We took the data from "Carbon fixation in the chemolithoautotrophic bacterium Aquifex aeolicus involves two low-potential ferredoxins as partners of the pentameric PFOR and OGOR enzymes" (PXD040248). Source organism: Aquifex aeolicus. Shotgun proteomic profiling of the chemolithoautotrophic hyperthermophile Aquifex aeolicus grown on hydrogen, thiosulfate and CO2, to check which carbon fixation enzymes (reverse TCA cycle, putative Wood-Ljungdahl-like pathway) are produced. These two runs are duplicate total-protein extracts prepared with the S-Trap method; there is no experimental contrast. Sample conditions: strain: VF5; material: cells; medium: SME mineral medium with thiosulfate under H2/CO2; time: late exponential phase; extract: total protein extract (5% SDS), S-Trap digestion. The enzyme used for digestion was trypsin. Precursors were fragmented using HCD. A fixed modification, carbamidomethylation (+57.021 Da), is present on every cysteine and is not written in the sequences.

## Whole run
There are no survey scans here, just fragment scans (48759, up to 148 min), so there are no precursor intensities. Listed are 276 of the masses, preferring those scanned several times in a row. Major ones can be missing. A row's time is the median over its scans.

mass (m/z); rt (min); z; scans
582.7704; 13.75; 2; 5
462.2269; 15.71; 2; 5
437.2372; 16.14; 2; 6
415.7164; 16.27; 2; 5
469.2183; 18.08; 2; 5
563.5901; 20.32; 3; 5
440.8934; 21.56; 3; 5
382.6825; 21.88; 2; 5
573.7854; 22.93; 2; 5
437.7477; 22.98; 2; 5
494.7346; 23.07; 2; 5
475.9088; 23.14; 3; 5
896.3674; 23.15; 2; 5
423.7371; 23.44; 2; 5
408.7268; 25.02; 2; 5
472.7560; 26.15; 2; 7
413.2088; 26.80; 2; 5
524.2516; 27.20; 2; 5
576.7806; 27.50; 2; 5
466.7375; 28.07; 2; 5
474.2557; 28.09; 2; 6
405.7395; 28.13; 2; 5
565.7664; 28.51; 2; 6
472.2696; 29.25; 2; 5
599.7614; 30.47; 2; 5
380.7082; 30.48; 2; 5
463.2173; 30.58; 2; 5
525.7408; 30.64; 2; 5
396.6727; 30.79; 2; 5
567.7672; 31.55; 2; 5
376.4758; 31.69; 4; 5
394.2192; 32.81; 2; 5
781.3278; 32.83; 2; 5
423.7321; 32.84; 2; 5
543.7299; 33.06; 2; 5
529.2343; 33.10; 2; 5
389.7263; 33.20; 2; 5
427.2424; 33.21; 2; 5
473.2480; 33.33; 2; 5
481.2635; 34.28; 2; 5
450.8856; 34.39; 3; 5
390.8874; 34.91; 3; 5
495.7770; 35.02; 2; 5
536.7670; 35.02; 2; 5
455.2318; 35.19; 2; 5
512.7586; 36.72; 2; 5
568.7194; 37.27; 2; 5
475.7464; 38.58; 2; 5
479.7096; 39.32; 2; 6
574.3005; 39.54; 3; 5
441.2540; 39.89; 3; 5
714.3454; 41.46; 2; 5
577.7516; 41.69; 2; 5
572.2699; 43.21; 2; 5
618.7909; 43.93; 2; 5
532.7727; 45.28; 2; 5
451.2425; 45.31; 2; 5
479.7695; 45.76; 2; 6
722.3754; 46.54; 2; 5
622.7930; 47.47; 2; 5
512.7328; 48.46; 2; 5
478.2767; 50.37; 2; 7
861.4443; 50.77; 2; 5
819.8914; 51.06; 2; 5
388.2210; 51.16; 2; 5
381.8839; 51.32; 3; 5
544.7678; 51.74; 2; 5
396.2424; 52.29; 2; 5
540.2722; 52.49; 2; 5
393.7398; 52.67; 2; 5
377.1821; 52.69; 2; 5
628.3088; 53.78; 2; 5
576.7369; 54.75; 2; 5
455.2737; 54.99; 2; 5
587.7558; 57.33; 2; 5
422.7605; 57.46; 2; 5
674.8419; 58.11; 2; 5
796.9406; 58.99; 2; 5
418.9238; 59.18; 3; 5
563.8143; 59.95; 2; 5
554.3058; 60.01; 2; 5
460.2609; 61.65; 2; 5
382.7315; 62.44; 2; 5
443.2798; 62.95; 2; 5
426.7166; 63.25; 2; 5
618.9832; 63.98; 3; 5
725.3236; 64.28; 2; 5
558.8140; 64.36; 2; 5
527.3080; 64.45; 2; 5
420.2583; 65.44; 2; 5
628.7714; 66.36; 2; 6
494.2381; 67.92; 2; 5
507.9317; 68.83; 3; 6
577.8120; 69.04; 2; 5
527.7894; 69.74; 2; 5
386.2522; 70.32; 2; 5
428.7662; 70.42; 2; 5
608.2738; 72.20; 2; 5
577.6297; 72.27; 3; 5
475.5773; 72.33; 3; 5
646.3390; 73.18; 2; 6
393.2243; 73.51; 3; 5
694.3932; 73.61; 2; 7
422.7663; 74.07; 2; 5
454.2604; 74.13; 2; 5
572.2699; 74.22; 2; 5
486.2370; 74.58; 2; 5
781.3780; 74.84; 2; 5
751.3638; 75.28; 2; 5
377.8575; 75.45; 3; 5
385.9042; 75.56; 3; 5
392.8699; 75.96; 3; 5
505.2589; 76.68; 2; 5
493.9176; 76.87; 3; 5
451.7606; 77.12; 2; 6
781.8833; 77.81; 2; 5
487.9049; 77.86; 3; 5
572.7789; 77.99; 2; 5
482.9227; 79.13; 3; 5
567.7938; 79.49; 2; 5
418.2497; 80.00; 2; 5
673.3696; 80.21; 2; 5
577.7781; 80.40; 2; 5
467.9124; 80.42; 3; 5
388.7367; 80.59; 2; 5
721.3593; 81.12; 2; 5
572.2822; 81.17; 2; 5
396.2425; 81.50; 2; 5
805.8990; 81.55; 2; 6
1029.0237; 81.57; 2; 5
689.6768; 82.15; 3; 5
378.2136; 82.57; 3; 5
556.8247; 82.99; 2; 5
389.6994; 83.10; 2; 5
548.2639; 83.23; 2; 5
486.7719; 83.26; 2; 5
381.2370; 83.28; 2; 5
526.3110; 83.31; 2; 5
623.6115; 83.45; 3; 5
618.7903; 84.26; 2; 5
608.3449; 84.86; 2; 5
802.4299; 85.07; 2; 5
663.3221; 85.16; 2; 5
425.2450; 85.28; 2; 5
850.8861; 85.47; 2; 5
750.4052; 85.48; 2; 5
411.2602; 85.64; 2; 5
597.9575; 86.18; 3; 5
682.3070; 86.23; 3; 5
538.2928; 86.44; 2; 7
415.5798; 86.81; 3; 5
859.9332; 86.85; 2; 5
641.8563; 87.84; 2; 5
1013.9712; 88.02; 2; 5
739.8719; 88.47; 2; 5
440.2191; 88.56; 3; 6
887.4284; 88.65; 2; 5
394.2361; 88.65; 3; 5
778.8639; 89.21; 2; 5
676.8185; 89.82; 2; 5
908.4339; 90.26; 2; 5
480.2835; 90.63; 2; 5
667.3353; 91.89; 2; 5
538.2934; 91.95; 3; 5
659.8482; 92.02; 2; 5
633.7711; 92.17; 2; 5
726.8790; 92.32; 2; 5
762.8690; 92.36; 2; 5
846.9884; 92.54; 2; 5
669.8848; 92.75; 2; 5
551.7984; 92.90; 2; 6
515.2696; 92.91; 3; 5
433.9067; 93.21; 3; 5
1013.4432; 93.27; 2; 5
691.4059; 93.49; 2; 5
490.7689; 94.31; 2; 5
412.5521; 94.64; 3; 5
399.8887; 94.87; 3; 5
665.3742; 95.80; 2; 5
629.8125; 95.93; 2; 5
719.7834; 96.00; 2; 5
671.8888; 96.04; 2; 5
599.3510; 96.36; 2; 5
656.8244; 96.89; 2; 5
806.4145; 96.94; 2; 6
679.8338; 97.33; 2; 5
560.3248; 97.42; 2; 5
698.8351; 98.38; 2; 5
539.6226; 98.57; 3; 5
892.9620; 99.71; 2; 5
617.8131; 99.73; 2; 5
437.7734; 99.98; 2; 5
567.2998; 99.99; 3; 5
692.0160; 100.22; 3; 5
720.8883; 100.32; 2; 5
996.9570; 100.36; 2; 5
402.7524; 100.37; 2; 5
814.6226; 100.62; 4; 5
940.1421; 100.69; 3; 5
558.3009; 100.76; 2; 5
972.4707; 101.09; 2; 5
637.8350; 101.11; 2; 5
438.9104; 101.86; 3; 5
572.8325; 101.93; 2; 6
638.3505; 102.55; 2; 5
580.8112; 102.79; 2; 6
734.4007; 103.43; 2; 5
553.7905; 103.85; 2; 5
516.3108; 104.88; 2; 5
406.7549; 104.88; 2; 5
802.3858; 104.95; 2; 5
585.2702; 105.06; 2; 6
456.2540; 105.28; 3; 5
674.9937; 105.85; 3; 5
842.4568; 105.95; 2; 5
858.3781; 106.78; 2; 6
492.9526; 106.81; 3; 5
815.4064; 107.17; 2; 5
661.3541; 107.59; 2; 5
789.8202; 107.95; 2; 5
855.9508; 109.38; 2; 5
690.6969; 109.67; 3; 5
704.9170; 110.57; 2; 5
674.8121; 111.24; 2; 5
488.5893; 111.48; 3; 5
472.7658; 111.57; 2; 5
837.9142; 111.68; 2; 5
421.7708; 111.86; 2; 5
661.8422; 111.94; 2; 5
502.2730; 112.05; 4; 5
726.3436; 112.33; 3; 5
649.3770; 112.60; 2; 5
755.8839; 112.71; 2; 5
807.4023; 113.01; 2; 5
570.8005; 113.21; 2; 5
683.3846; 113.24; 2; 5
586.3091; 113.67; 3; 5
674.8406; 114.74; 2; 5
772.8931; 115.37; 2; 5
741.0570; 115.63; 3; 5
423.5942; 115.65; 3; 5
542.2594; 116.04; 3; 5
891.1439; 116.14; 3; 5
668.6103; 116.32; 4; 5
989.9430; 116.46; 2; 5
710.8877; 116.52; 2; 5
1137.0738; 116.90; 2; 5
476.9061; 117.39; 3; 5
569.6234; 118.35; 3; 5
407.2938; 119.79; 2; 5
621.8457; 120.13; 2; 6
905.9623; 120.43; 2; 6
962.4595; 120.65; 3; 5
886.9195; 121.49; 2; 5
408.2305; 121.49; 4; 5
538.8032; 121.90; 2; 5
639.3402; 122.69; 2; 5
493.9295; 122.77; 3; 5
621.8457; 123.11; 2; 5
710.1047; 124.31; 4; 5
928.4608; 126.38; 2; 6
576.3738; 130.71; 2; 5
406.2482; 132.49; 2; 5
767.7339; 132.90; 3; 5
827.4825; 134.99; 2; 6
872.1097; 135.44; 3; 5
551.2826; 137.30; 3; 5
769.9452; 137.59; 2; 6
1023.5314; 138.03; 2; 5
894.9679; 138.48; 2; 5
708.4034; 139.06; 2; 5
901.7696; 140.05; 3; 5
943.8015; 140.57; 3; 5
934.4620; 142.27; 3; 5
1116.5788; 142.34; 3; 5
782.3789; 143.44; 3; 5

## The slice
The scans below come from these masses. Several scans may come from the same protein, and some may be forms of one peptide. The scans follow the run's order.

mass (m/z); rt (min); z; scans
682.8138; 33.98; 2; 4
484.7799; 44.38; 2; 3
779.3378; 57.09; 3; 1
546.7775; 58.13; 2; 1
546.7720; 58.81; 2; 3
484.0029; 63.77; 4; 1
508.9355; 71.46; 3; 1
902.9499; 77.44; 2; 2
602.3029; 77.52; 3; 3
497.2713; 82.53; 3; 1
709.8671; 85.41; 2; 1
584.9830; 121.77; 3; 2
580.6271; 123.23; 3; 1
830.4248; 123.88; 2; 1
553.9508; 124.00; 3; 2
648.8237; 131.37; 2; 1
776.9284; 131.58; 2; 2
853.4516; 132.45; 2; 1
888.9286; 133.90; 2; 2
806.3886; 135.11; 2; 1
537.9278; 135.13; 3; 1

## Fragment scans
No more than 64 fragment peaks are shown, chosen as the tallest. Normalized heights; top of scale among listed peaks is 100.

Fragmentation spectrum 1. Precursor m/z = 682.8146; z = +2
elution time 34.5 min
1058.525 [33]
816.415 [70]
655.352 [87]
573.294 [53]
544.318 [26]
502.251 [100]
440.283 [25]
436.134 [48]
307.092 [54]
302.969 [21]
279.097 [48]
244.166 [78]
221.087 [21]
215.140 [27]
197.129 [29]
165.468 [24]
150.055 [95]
Candidate peptides: unidentified

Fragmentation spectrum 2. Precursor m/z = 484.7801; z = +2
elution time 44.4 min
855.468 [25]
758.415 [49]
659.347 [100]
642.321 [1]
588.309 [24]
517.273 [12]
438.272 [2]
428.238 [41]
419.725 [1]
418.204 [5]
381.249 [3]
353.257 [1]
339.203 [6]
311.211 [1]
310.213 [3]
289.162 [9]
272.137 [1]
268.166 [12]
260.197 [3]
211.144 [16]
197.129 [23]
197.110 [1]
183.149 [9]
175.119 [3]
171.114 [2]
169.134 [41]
Candidate peptides:
1. IPVAAVENR, confident
Source protein: Phosphate-binding protein (pstS, O67815)
Peak assignments: 175.12 [y1], 289.16 [y2], 418.20 [y3], 517.27 [y4], 588.31 [y5], 659.35 [y6], 758.42 [y7], 855.47 [y8], 428.24 [y8++], 211.14 [b2], 310.21 [b3], 381.25 [b4], 272.14 [y2-NH3], 642.32 [y6-NH3], 419.73 [y8-NH3++], 183.15 [a2], 353.26 [a4], 169.13 [PV-CO internal], 171.11 [VA internal], 197.13 [PV internal], 268.17 [PVA internal], 339.20 [PVAA internal], 438.27 [PVAAV internal]

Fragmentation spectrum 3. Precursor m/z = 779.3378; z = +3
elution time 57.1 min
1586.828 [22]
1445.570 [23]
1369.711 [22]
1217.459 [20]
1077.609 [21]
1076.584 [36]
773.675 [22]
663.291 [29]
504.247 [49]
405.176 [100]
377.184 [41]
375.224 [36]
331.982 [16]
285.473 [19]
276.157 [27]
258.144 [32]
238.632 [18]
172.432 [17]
Candidate peptides: unassigned

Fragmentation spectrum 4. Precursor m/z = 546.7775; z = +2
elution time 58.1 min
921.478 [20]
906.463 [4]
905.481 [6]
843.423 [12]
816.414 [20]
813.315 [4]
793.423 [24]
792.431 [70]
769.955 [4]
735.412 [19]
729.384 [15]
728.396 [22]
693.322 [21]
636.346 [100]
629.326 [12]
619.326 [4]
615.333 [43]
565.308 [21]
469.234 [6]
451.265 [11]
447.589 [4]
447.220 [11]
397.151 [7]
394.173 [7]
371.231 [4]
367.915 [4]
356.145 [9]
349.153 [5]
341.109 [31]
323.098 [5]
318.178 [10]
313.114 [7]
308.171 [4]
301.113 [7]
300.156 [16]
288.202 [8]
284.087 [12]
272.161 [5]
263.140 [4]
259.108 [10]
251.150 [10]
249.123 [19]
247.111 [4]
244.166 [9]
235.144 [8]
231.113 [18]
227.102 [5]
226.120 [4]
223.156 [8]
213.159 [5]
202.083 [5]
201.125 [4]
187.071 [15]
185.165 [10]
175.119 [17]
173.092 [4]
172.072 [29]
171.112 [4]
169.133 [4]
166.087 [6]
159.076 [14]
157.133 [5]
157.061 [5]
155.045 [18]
Candidate peptides:
1. GNEGVANYIR, confident
Source protein: Phosphate-binding protein (pstS, O67815)
Peak assignments: 175.12 [y1], 288.20 [y2], 451.27 [y3], 565.31 [y4], 636.35 [y5], 735.41 [y6], 792.43 [y7], 921.48 [y8], 172.07 [b2], 301.11 [b3], 619.33 [y5-NH3], 155.05 [b2-NH3], 284.09 [b3-NH3], 341.11 [b4-NH3], 159.08 [EG-CO internal], 171.11 [VA internal], 187.07 [EG internal], 349.15 [ANY internal]

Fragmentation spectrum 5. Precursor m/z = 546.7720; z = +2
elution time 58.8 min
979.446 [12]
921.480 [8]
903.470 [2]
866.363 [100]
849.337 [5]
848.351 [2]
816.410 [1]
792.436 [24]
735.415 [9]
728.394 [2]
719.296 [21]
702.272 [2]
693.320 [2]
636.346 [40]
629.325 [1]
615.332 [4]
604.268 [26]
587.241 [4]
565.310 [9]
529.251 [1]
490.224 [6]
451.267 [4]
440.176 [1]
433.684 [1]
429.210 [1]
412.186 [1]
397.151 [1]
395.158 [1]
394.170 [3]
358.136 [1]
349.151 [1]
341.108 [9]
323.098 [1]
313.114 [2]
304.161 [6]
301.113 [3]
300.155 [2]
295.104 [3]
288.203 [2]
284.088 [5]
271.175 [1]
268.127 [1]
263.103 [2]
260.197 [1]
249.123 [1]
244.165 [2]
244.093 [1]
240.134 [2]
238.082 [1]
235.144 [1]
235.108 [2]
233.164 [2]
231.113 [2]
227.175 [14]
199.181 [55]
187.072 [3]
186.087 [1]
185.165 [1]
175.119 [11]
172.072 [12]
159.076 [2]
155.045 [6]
Same precursor as scan 4. The peaks in common include that scan's y1, y2, y3, y4, y5, y6, y7 and y8.
Candidate peptides:
1. GNEGVANYIR, fairly confident
Source protein: Phosphate-binding protein (pstS, O67815)
Peak assignments: 175.12 [y1], 288.20 [y2], 451.27 [y3], 565.31 [y4], 636.35 [y5], 735.42 [y6], 792.44 [y7], 921.48 [y8], 172.07 [b2], 301.11 [b3], 358.14 [b4], 271.18 [y2-NH3], 903.47 [y8-H2O], 155.05 [b2-NH3], 284.09 [b3-NH3], 341.11 [b4-NH3], 440.18 [b5-NH3], 349.15 [ANY internal]

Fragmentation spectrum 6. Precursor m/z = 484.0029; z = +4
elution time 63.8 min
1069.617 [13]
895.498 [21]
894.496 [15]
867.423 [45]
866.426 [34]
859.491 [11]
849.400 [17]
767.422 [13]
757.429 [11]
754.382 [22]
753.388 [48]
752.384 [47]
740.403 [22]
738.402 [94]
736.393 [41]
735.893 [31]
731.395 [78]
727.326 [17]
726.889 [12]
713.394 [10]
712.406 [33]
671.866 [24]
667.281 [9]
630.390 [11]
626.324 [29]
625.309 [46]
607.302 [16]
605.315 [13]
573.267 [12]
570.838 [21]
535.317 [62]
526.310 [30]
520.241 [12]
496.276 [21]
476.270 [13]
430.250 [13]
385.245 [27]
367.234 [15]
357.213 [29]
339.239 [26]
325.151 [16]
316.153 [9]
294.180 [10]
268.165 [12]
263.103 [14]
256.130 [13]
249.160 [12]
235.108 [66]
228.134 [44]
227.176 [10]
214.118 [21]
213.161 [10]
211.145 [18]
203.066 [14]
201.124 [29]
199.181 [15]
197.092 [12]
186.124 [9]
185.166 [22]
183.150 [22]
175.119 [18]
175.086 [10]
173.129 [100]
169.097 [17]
Candidate peptides:
1. TVDFGASDAPLKPEETKK, confident
Source protein: Phosphate-binding protein (pstS, O67815)
Peak assignments: 731.40 [y6], 859.49 [y7], 430.25 [y7++], 1069.62 [y9], 535.32 [y9++], 357.21 [y9+++], 570.84 [y10++], 671.87 [y12++], 735.89 [y14++], 201.12 [b2], 316.15 [b3], 520.24 [b5], 526.31 [y9-H2O++], 726.89 [y14-H2O++], 573.27 [b6-H2O], 173.13 [a2], 339.24 [PLK internal], 736.39 [y14++ 13C]
Probable co-eluting peptide: AGVIETTFK [z=2] - 228.13 [b3], 294.18 [y2], 496.28 [y4], 738.40 [y6], 894.50 [y8]

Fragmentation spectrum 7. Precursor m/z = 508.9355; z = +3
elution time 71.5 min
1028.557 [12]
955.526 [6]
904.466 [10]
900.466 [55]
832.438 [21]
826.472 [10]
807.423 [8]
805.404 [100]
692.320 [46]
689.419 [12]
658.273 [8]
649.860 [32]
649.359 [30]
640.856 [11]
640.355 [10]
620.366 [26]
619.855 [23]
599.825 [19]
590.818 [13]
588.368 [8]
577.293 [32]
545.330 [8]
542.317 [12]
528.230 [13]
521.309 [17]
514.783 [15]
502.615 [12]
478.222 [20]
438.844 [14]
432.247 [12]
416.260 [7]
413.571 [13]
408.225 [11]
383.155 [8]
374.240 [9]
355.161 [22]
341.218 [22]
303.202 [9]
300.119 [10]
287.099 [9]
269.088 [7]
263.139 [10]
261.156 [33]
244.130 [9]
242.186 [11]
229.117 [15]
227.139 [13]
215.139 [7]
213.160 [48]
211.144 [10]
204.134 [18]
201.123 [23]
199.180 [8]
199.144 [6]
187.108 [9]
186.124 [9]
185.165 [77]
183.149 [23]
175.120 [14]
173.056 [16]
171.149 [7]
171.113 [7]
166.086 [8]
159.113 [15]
Candidate peptides:
1. DGNPIKPEEIEVGK, confident
Source protein: Rieske-I iron sulfur protein (soxF, O66599)
Peak assignments: 204.13 [y2], 303.20 [y3], 432.25 [y4], 545.33 [y5], 900.47 [y8], 1028.56 [y9], 514.78 [y9++], 619.86 [y11++], 413.57 [y11+++], 173.06 [b2], 287.10 [b3], 186.12 [y2-H2O], 187.11 [y2-NH3], 269.09 [b3-H2O]

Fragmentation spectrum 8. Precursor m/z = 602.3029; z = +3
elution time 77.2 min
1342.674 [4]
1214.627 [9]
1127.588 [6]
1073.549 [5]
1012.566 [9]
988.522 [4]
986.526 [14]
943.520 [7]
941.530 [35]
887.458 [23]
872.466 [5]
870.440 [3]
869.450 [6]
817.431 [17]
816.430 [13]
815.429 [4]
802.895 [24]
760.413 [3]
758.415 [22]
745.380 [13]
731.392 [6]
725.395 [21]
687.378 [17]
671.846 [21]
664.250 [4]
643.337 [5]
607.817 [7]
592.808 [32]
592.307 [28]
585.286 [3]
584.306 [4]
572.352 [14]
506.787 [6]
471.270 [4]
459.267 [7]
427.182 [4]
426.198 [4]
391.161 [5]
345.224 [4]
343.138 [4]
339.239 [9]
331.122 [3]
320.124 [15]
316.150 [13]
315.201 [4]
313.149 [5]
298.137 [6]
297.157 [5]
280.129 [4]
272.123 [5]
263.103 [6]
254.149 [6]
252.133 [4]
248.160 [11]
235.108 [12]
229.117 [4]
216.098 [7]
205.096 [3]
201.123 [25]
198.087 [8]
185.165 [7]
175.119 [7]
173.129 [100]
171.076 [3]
Relative to scan 6, the neutral mass is about 128.10 Da lighter. The peaks in common include scan 6's b2 and b3. Shifted by that mass, divided by the ion's charge: scan 6's y7 to 731.39 (y6 here), y9 to 941.53 (y8 here), y9++ to 471.27 (y8++ here), y10++ to 506.79 (y9++ here), y12++ to 607.82 (y11++ here).
Candidate peptides:
1. TVDFGASDAPLKPEETK, confident
Source protein: Phosphate-binding protein (pstS, O67815)
Peak assignments: 248.16 [y2], 731.39 [y6], 941.53 [y8], 471.27 [y8++], 1012.57 [y9], 506.79 [y9++], 1127.59 [y10], 1214.63 [y11], 607.82 [y11++], 643.34 [y12++], 1342.67 [y13], 671.85 [y13++], 745.38 [y14++], 802.90 [y15++], 201.12 [b2], 316.15 [b3], 585.29 [y5-H2O], 298.14 [b3-H2O], 173.13 [a2], 198.09 [GAS-H2O internal], 205.10 [FG internal], 216.10 [GAS internal], 235.11 [DF-CO internal], 263.10 [DF internal], 320.12 [DFG internal], 331.12 [GASD internal], 339.24 [PLK internal], 391.16 [DFGA internal]

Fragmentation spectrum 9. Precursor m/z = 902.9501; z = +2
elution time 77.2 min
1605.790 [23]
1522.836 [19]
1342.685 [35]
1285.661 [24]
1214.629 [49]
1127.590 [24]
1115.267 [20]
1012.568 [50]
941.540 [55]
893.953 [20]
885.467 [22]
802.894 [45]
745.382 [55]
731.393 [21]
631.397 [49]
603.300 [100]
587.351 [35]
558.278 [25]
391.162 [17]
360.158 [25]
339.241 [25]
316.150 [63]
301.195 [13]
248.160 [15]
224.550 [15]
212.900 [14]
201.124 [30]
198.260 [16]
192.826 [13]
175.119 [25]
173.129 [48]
Same neutral mass as scan 8, at another charge and at about the same time. The peaks in common include that scan's y6, y8, y9, y10, y11, y13, y14++ and y15++.
Candidate peptides:
1. TVDFGASDAPLKPEETK, confident
Source protein: Phosphate-binding protein (pstS, O67815)
Peak assignments: 248.16 [y2], 603.30 [y5], 731.39 [y6], 941.54 [y8], 1012.57 [y9], 1127.59 [y10], 1214.63 [y11], 1285.66 [y12], 1342.69 [y13], 745.38 [y14++], 802.89 [y15++], 201.12 [b2], 316.15 [b3], 173.13 [a2], 893.95 [precursor-H2O++], 339.24 [PLK internal], 391.16 [DFGA internal]

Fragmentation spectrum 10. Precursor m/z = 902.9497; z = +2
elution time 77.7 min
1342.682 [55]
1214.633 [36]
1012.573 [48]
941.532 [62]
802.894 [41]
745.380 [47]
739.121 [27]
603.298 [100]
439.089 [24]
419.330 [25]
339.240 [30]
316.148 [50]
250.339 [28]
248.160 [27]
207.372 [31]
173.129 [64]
The same precursor as scan 9 and at about the same time. The peaks in common include scan 9's y2, y5, y8, y9, y11, y13, y14++ and y15++.
Candidate peptides:
1. TVDFGASDAPLKPEETK, confident
Source protein: Phosphate-binding protein (pstS, O67815)
Peak assignments: 248.16 [y2], 603.30 [y5], 941.53 [y8], 1012.57 [y9], 1214.63 [y11], 1342.68 [y13], 745.38 [y14++], 802.89 [y15++], 316.15 [b3], 173.13 [a2], 339.24 [PLK internal]

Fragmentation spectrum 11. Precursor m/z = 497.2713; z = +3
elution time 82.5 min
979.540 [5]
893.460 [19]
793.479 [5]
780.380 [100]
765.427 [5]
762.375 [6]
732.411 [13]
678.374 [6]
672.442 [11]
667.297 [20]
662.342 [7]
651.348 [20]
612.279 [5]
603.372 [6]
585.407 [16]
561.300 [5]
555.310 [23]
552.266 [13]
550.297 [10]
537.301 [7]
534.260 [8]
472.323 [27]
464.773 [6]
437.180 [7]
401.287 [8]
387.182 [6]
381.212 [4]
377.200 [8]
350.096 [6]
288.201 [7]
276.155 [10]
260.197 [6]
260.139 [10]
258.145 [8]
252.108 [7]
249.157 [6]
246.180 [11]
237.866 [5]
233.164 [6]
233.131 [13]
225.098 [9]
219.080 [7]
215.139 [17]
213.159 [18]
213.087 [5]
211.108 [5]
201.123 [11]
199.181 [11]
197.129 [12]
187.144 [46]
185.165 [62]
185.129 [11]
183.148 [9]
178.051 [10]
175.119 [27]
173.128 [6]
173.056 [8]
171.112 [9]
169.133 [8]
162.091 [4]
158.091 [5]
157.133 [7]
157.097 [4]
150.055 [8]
Candidate peptides: unidentified

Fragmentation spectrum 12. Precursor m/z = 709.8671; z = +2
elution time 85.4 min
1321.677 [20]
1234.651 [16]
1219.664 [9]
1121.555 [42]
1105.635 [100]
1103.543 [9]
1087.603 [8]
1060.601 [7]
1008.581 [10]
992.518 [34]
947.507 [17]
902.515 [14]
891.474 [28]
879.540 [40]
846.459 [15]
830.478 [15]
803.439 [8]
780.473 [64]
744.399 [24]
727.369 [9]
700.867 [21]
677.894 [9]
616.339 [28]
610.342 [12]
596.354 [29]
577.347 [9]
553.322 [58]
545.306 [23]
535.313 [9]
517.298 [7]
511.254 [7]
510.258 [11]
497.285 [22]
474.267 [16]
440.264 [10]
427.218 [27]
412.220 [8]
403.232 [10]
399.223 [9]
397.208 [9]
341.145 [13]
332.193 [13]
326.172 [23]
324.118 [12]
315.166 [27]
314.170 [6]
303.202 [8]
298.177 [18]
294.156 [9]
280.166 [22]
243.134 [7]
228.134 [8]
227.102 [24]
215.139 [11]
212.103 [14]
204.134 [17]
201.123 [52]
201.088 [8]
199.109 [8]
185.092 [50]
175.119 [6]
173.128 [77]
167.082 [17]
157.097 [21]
Candidate peptides:
1. PSIETFQAAAANAK, confident
Source protein: Phosphate-binding protein (pstS, O67815)
Peak assignments: 332.19 [y3], 403.23 [y4], 474.27 [y5], 545.31 [y6], 616.34 [y7], 744.40 [y8], 891.47 [y9], 992.52 [y10], 1121.56 [y11], 1234.65 [y12], 1321.68 [y13], 185.09 [b2], 298.18 [b3], 427.22 [b4], 201.12 [y2-NH3], 315.17 [y3-NH3], 727.37 [y8-NH3], 1103.54 [y11-H2O], 167.08 [b2-H2O], 280.17 [b3-H2O], 510.26 [b5-H2O], 157.10 [a2], 399.22 [a4], 700.87 [precursor-H2O++], 215.14 [IE-CO internal], 243.13 [IE internal]

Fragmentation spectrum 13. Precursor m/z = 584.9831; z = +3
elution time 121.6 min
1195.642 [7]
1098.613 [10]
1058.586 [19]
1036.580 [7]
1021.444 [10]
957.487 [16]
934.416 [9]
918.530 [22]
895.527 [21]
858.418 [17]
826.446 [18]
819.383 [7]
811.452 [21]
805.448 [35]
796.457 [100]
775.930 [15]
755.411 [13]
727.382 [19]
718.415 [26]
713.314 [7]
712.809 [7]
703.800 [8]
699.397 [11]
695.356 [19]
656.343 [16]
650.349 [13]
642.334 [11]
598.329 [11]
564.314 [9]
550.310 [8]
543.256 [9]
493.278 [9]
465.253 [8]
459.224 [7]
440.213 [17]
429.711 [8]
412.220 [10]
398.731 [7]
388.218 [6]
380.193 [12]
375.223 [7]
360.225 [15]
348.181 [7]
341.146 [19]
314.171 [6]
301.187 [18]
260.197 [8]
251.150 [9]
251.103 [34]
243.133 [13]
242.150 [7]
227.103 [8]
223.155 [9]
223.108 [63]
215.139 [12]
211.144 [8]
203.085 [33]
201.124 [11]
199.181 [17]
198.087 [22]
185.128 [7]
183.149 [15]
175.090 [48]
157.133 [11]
Candidate peptides:
1. MAIELHYVPLPENVK, confident
Source protein: Phosphate-binding protein (pstS, O67815)
Peak assignments: 360.23 [y3], 699.40 [y6], 796.46 [y7], 398.73 [y7++], 895.53 [y8], 1058.59 [y9], 1195.64 [y10], 598.33 [y10++], 775.93 [y13++], 811.45 [y14++], 203.09 [b2], 695.36 [b6], 348.18 [b6++], 858.42 [b7], 429.71 [b7++], 957.49 [b8], 175.09 [a2], 314.17 [AIE internal], 341.15 [PEN internal], 380.19 [ELH internal], 440.21 [PENV internal], 493.28 [IELH internal], 543.26 [ELHY internal], 650.35 [PLPENV internal]

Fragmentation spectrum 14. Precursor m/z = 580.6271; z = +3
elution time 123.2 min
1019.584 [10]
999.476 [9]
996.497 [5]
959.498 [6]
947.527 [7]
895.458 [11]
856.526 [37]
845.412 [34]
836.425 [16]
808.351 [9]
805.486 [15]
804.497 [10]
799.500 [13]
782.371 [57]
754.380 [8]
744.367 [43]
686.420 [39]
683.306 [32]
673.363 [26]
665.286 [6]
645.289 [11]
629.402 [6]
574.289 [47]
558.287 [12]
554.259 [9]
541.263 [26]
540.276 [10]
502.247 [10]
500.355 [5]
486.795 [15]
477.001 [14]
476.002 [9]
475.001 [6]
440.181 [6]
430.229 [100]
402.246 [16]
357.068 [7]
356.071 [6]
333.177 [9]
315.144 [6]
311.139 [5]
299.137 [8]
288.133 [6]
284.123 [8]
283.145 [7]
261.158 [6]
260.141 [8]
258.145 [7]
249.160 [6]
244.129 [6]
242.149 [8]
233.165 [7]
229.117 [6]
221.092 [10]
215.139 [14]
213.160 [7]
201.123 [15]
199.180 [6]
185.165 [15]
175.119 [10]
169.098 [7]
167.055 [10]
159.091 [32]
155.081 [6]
Candidate peptides:
1. KDFYEVLTWQPGEK, confident
Source protein: Phosphate-binding protein (pstS, O67815)
Peak assignments: 333.18 [y3], 430.23 [y4], 558.29 [y5], 744.37 [y6], 845.41 [y7], 244.13 [b2], 554.26 [b4], 683.31 [b5], 782.37 [b6], 895.46 [b7], 996.50 [b8], 258.15 [y2-H2O], 540.28 [y5-H2O], 541.26 [y5-NH3], 665.29 [b5-H2O], 754.38 [a6], 155.08 [PG internal], 185.17 [VL-CO internal], 201.12 [EV-CO internal], 213.16 [VL internal], 215.14 [LT internal], 229.12 [EV internal], 260.14 [TW-CO internal], 283.15 [FY-CO internal], 284.12 [PGE internal], 288.13 [TW internal], 311.14 [FY internal], 315.14 [WQ internal], 440.18 [FYE internal], 159.09 [imm. W]

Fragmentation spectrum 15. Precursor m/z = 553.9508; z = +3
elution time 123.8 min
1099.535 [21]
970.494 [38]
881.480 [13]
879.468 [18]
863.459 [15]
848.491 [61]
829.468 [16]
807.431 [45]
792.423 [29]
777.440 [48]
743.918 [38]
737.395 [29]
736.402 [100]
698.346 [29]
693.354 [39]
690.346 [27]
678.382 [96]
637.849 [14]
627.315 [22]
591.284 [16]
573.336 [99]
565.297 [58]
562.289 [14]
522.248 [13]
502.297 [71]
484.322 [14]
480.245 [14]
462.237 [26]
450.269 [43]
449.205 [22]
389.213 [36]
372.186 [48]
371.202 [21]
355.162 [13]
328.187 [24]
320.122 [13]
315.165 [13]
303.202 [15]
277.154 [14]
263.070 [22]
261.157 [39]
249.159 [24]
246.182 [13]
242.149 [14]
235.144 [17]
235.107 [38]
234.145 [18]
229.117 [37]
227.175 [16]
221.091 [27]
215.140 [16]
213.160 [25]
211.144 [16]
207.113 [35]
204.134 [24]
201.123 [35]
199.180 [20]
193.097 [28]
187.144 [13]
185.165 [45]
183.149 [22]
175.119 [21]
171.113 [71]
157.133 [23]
Candidate peptides:
1. GAIGYVEYAYAIQNK, confident
Source protein: Phosphate-binding protein (pstS, O67815)
Peak assignments: 261.16 [y2], 389.21 [y3], 502.30 [y4], 573.34 [y5], 736.40 [y6], 807.43 [y7], 970.49 [y8], 1099.54 [y9], 242.15 [b3], 462.24 [b5], 690.35 [b7], 371.20 [y3-H2O], 372.19 [y3-NH3], 449.21 [GYVE internal]
Probable co-eluting peptide: ENEKPLVAVIDFGVK [z=3] - 246.18 [y2], 303.20 [y3], 450.27 [y4], 565.30 [y5], 678.38 [y6], 848.49 [y8]

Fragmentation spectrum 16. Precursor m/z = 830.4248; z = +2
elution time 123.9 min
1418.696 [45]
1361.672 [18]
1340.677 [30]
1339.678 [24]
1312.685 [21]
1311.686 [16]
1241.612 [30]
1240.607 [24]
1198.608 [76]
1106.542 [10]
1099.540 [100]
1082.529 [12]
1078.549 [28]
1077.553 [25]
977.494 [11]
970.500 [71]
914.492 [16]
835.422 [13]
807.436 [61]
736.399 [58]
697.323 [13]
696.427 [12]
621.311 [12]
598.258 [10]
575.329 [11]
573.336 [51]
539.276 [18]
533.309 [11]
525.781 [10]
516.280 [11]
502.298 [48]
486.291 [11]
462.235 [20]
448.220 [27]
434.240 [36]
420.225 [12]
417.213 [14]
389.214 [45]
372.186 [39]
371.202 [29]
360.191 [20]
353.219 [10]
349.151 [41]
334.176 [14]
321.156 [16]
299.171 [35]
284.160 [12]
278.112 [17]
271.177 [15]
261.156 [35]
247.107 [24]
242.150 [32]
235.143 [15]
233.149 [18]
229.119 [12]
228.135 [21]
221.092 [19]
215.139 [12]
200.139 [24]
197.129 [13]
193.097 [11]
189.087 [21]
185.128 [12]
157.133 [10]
Same neutral mass as scan 15, at another charge and at about the same time. Shared peaks include scan 15's y2, y3, y4, y5, y6, y7, y8 and y9.
Candidate peptides:
1. GAIGYVEYAYAIQNK, confident
Source protein: Phosphate-binding protein (pstS, O67815)
Peak assignments: 261.16 [y2], 389.21 [y3], 502.30 [y4], 573.34 [y5], 736.40 [y6], 807.44 [y7], 970.50 [y8], 1099.54 [y9], 1198.61 [y10], 1361.67 [y11], 1418.70 [y12], 242.15 [b3], 299.17 [b4], 462.24 [b5], 371.20 [y3-H2O], 372.19 [y3-NH3], 271.18 [a4], 434.24 [a5], 157.13 [AI-CO internal], 185.13 [AI internal], 193.10 [GY-CO internal], 221.09 [GY internal], 229.12 [VE internal], 334.18 [IGY internal]

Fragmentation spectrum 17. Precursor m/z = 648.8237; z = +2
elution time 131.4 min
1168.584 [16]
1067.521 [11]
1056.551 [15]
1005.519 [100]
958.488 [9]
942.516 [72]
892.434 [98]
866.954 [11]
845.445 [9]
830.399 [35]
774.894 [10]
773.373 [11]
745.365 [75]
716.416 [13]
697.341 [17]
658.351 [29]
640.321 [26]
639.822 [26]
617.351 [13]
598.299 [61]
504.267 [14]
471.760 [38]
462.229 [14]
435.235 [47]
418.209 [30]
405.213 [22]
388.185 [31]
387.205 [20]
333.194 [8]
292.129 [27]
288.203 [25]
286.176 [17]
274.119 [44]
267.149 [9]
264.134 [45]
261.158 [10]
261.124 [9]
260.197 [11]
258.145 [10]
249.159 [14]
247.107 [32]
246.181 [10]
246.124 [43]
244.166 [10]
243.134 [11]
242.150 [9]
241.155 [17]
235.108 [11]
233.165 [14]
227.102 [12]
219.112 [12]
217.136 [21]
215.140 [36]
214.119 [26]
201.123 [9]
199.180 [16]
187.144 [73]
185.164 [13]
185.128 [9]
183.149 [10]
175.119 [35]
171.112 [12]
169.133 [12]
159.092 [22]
Candidate peptides:
1. QYLFFYPYR, confident
Source protein: Rieske-I iron sulfur protein (soxF, O66599)
Peak assignments: 175.12 [y1], 435.24 [y3], 598.30 [y4], 745.37 [y5], 892.43 [y6], 1005.52 [y7], 1168.58 [y8], 292.13 [b2], 405.21 [b3], 418.21 [y3-NH3], 274.12 [b2-H2O], 387.21 [b3-H2O], 388.19 [b3-NH3], 264.13 [a2], 639.82 [precursor-H2O++], 233.17 [LF-CO internal], 261.12 [YP internal], 261.16 [LF internal], 640.32 [precursor-H2O++ 13C]

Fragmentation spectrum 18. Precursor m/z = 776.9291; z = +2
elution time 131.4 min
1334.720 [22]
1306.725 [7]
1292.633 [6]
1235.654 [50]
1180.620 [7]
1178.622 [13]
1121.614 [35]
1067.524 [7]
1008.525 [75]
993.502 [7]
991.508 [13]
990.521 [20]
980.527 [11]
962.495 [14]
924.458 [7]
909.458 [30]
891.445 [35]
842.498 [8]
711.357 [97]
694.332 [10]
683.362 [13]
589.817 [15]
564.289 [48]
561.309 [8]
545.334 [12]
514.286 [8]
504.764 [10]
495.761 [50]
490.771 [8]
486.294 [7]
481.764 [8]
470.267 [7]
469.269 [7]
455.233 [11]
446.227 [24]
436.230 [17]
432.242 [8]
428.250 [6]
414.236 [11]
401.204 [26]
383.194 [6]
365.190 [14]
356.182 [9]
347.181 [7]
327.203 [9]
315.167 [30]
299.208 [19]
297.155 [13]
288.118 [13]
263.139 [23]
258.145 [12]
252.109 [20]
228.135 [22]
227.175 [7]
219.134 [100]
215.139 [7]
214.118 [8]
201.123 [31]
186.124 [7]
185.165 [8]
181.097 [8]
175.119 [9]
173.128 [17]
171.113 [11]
Candidate peptides:
1. HNLAQFPTVIGGVTV, confident
Source protein: Phosphate-binding protein (pstS, O67815)
Peak assignments: 219.13 [y2], 432.24 [y5], 545.33 [y6], 842.50 [y9], 252.11 [b2], 365.19 [b3], 436.23 [b4], 564.29 [b5], 711.36 [b6], 909.46 [b8], 455.23 [b8++], 1008.53 [b9], 504.76 [b9++], 1121.61 [b10], 561.31 [b10++], 1178.62 [b11], 589.82 [b11++], 1235.65 [b12], 1334.72 [b13], 201.12 [y2-H2O], 414.24 [y5-H2O], 347.18 [b3-H2O], 694.33 [b6-NH3], 891.45 [b8-H2O], 446.23 [b8-H2O++], 990.52 [b9-H2O], 991.51 [b9-NH3], 495.76 [b9-H2O++], 683.36 [a6], 980.53 [a9], 1306.73 [a13], 171.11 [IG internal], 214.12 [GGV internal], 228.14 [NL internal], 258.15 [GVT internal], 315.17 [GGVT internal], 327.20 [VIGG internal]

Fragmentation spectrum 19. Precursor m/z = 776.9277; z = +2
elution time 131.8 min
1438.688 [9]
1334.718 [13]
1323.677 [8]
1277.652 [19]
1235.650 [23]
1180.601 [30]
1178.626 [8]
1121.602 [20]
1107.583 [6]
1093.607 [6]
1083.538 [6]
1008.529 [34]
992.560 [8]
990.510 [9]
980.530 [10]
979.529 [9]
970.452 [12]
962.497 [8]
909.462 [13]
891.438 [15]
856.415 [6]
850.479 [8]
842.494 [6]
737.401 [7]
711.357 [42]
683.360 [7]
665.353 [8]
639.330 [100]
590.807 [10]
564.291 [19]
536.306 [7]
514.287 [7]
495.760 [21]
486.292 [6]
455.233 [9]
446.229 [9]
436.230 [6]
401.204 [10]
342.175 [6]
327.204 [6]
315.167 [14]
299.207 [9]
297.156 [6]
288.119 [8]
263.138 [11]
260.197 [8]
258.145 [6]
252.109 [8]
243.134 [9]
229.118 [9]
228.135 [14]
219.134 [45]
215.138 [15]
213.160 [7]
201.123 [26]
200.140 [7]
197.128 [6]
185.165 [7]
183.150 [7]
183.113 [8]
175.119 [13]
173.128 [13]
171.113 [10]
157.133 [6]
The same precursor as scan 18 and at about the same time. The peaks in common include that scan's b8++, b9, b10, b11, b12, b13, y2 and y9.
Candidate peptides:
1. HNLAQFPTVIGGVTV, confident
Source protein: Phosphate-binding protein (pstS, O67815)
Peak assignments: 219.13 [y2], 842.49 [y9], 252.11 [b2], 436.23 [b4], 564.29 [b5], 711.36 [b6], 909.46 [b8], 455.23 [b8++], 1008.53 [b9], 1121.60 [b10], 1178.63 [b11], 1235.65 [b12], 1334.72 [b13], 201.12 [y2-H2O], 891.44 [b8-H2O], 446.23 [b8-H2O++], 990.51 [b9-H2O], 495.76 [b9-H2O++], 683.36 [a6], 980.53 [a9], 228.14 [IGG internal], 258.15 [GVT internal], 315.17 [GGVT internal], 327.20 [VIGG internal]

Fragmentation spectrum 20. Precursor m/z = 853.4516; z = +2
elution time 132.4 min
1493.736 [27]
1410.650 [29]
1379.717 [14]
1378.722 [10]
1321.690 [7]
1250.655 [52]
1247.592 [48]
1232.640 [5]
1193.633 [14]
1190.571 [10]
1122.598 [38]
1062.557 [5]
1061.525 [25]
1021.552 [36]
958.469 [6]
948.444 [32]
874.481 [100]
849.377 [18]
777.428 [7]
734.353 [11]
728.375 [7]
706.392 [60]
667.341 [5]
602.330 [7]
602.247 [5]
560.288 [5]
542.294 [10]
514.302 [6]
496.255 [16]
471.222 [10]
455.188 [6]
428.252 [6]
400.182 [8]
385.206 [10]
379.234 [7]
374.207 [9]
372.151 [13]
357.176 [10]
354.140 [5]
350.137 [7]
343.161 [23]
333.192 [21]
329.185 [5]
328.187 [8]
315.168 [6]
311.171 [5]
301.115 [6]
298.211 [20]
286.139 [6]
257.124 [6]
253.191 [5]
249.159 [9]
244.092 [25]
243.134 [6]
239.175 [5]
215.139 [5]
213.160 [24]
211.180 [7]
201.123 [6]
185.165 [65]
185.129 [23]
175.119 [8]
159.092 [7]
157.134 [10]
Candidate peptides:
1. VIN[Deamidated]GAGATFPAPLYWK, confident
Source protein: Phosphate-binding protein (pstS, O67815)
Peak assignments: 333.19 [y2], 496.26 [y3], 706.39 [y5], 777.43 [y6], 874.48 [y7], 1021.55 [y8], 1122.60 [y9], 1193.63 [y10], 1250.66 [y11], 1321.69 [y12], 1378.72 [y13], 1493.74 [y14], 213.16 [b2], 328.19 [b3], 385.21 [b4], 1232.64 [y11-H2O], 667.34 [b8-H2O], 185.17 [a2], 244.09 [N[Deamidated]GA internal], 257.12 [GAGA internal], 286.14 [IN[Deamidated]G internal], 301.12 [N[Deamidated]GAG internal], 357.18 [IN[Deamidated]GA internal], 374.21 [PLY internal], 379.23 [PAPL internal], 542.29 [PAPLY internal], 560.29 [PLYW internal], 728.38 [PAPLYW internal], 159.09 [imm. W], 1379.72 [y13 13C]

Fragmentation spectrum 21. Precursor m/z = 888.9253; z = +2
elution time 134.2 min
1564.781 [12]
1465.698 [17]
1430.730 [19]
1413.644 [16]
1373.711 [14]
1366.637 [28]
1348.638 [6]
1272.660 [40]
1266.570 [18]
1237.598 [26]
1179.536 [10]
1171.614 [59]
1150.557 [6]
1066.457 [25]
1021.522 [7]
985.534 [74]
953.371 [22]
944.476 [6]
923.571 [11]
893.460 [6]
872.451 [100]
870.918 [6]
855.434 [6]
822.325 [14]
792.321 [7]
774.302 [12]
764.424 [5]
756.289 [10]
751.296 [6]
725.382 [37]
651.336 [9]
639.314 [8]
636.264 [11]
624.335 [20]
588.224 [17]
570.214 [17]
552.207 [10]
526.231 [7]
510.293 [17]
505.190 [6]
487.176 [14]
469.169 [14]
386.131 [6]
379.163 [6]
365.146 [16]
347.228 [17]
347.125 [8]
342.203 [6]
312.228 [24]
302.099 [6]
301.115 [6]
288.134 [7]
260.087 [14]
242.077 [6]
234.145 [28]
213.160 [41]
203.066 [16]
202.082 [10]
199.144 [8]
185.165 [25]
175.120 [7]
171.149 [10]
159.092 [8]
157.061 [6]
Candidate peptides:
1. SDGSGTTWIFTNYLSK, confident
Source protein: Phosphate-binding protein (pstS, O67815)
Peak assignments: 234.15 [y2], 347.23 [y3], 510.29 [y4], 624.34 [y5], 725.38 [y6], 872.45 [y7], 985.53 [y8], 1171.61 [y9], 1272.66 [y10], 1373.71 [y11], 1430.73 [y12], 203.07 [b2], 260.09 [b3], 505.19 [b6], 792.32 [b8], 242.08 [b3-H2O], 386.13 [b5-H2O], 487.18 [b6-H2O], 588.22 [b7-H2O], 774.30 [b8-H2O], 288.13 [TW internal], 379.16 [TNY internal], 526.23 [FTNY internal], 159.09 [imm. W]
Probable co-eluting peptide: NSYFSILMADGDEMGK [z=2] - 202.08 [b2], 365.15 [b3], 636.26 [y6], 751.30 [y7], 822.33 [y8], 953.37 [y9], 1066.46 [y10], 1179.54 [y11], 1266.57 [y12], 1413.64 [y13]

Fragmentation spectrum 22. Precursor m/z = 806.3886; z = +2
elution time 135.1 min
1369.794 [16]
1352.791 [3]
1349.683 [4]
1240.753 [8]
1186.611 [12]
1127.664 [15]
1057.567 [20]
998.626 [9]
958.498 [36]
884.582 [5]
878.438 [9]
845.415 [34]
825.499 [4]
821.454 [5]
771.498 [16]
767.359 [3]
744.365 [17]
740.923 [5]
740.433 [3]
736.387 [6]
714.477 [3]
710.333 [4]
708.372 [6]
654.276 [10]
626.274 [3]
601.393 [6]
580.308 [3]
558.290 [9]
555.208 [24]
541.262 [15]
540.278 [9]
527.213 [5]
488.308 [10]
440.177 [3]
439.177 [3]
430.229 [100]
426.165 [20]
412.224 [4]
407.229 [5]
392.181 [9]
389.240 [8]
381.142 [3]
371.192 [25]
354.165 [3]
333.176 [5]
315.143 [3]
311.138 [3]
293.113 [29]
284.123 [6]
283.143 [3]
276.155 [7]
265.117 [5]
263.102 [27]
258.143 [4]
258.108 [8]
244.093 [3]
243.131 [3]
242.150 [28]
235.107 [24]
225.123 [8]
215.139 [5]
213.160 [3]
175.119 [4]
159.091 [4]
Relative to scan 14, the neutral mass is about 128.10 Da lighter. Shared peaks include that scan's y3, y4, y5, y6 and y7. Moved by the same mass: that scan's b4 to 426.17 (b3 here), b5 to 555.21 (b4 here), b6 to 654.28 (b5 here), b7 to 767.36 (b6 here).
Candidate peptides:
1. DFYEVLTWQPGEK, confident
Source protein: Phosphate-binding protein (pstS, O67815)
Peak assignments: 276.16 [y2], 333.18 [y3], 430.23 [y4], 558.29 [y5], 744.37 [y6], 845.42 [y7], 958.50 [y8], 1057.57 [y9], 1186.61 [y10], 1349.68 [y11], 263.10 [b2], 426.17 [b3], 555.21 [b4], 654.28 [b5], 767.36 [b6], 258.14 [y2-H2O], 540.28 [y5-H2O], 541.26 [y5-NH3], 235.11 [a2], 527.21 [a4], 213.16 [VL internal], 215.14 [LT internal], 265.12 [YE-CO internal], 283.14 [FY-CO internal], 284.12 [PGE internal], 293.11 [YE internal], 311.14 [FY internal], 315.14 [WQ internal], 392.18 [YEV internal], 159.09 [imm. W]
Probable co-eluting peptide: IQEIENLGLIVLEK [z=2] - 242.15 [b2], 371.19 [b3], 389.24 [y3], 488.31 [y4], 601.39 [y5], 714.48 [y6], 771.50 [y7], 884.58 [y8], 998.63 [y9], 1127.66 [y10], 1240.75 [y11], 1369.79 [y12]

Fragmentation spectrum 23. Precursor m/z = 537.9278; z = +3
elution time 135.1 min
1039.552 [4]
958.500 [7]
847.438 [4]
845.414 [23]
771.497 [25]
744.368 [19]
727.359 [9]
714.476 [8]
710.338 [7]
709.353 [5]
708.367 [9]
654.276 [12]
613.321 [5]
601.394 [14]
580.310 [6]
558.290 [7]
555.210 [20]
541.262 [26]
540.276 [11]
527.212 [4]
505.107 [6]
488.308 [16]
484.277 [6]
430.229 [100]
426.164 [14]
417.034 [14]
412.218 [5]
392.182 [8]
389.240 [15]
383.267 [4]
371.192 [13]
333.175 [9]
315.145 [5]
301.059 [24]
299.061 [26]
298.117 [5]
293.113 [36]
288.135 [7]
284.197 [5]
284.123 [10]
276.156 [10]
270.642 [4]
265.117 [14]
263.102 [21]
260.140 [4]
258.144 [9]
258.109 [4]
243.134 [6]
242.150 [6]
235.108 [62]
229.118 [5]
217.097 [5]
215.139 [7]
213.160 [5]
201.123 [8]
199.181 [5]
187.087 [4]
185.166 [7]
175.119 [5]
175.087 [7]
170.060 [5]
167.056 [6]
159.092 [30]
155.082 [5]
The same neutral mass as scan 22, at another charge and at about the same time. Shared peaks include that scan's b5, y2, y3, y4, y5, y6, y7 and y8.
Candidate peptides:
1. DFYEVLTWQPGEK, confident
Source protein: Phosphate-binding protein (pstS, O67815)
Peak assignments: 276.16 [y2], 333.18 [y3], 430.23 [y4], 558.29 [y5], 744.37 [y6], 845.41 [y7], 958.50 [y8], 263.10 [b2], 426.16 [b3], 555.21 [b4], 654.28 [b5], 258.14 [y2-H2O], 412.22 [y4-H2O], 540.28 [y5-H2O], 541.26 [y5-NH3], 270.64 [y5-H2O++], 1039.55 [y9-H2O], 235.11 [a2], 527.21 [a4], 155.08 [PG internal], 185.17 [VL-CO internal], 201.12 [EV-CO internal], 213.16 [VL internal], 215.14 [LT internal], 229.12 [EV internal], 260.14 [TW-CO internal], 265.12 [YE-CO internal], 284.12 [PGE internal], 288.14 [TW internal], 293.11 [YE internal], 315.15 [WQ internal], 392.18 [YEV internal], 159.09 [imm. W]
Probable co-eluting peptide: IQEIENLGLIVLEK [z=3] - 242.15 [b2], 371.19 [b3], 389.24 [y3], 484.28 [b4], 488.31 [y4], 601.39 [y5], 613.32 [b5], 714.48 [y6], 727.36 [b6], 771.50 [y7]

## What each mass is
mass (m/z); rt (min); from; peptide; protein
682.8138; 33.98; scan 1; unassigned; -
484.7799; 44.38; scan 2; IPVAAVENR; pstS
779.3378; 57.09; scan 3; unassigned; -
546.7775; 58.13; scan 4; GNEGVANYIR; pstS
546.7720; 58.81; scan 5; GNEGVANYIR; pstS
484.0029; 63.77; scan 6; TVDFGASDAPLKPEETKK; pstS
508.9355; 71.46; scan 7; DGNPIKPEEIEVGK; soxF
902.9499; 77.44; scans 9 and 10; TVDFGASDAPLKPEETK; pstS
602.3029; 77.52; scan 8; TVDFGASDAPLKPEETK; pstS
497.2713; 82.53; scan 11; unassigned; -
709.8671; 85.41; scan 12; PSIETFQAAAANAK; pstS
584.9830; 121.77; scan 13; MAIELHYVPLPENVK; pstS
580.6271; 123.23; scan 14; KDFYEVLTWQPGEK; pstS
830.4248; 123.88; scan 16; GAIGYVEYAYAIQNK; pstS
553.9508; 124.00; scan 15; GAIGYVEYAYAIQNK; pstS
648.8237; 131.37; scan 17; QYLFFYPYR; soxF
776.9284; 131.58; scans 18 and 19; HNLAQFPTVIGGVTV; pstS
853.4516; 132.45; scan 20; VIN[Deamidated]GAGATFPAPLYWK; pstS
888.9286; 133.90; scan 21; SDGSGTTWIFTNYLSK; pstS
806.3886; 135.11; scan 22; DFYEVLTWQPGEK; pstS
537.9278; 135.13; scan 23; DFYEVLTWQPGEK; pstS

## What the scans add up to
- Scans 2, 4, 5, 6, 8, 9, 10, 12, 13, 14, 15, 16, 18, 19, 20, 21, 22 and 23: 12 peptides of Phosphate-binding protein (pstS, O67815). These scans cover residues 26-41, 72-104, 157-172, 197-206, 210-233, 240-253, 258-271 and 310-324 of its 337 residues.
- Scans 7 and 17: 2 peptides of Rieske-I iron sulfur protein (soxF, O66599). These scans cover residues 47-69 of its 238 residues.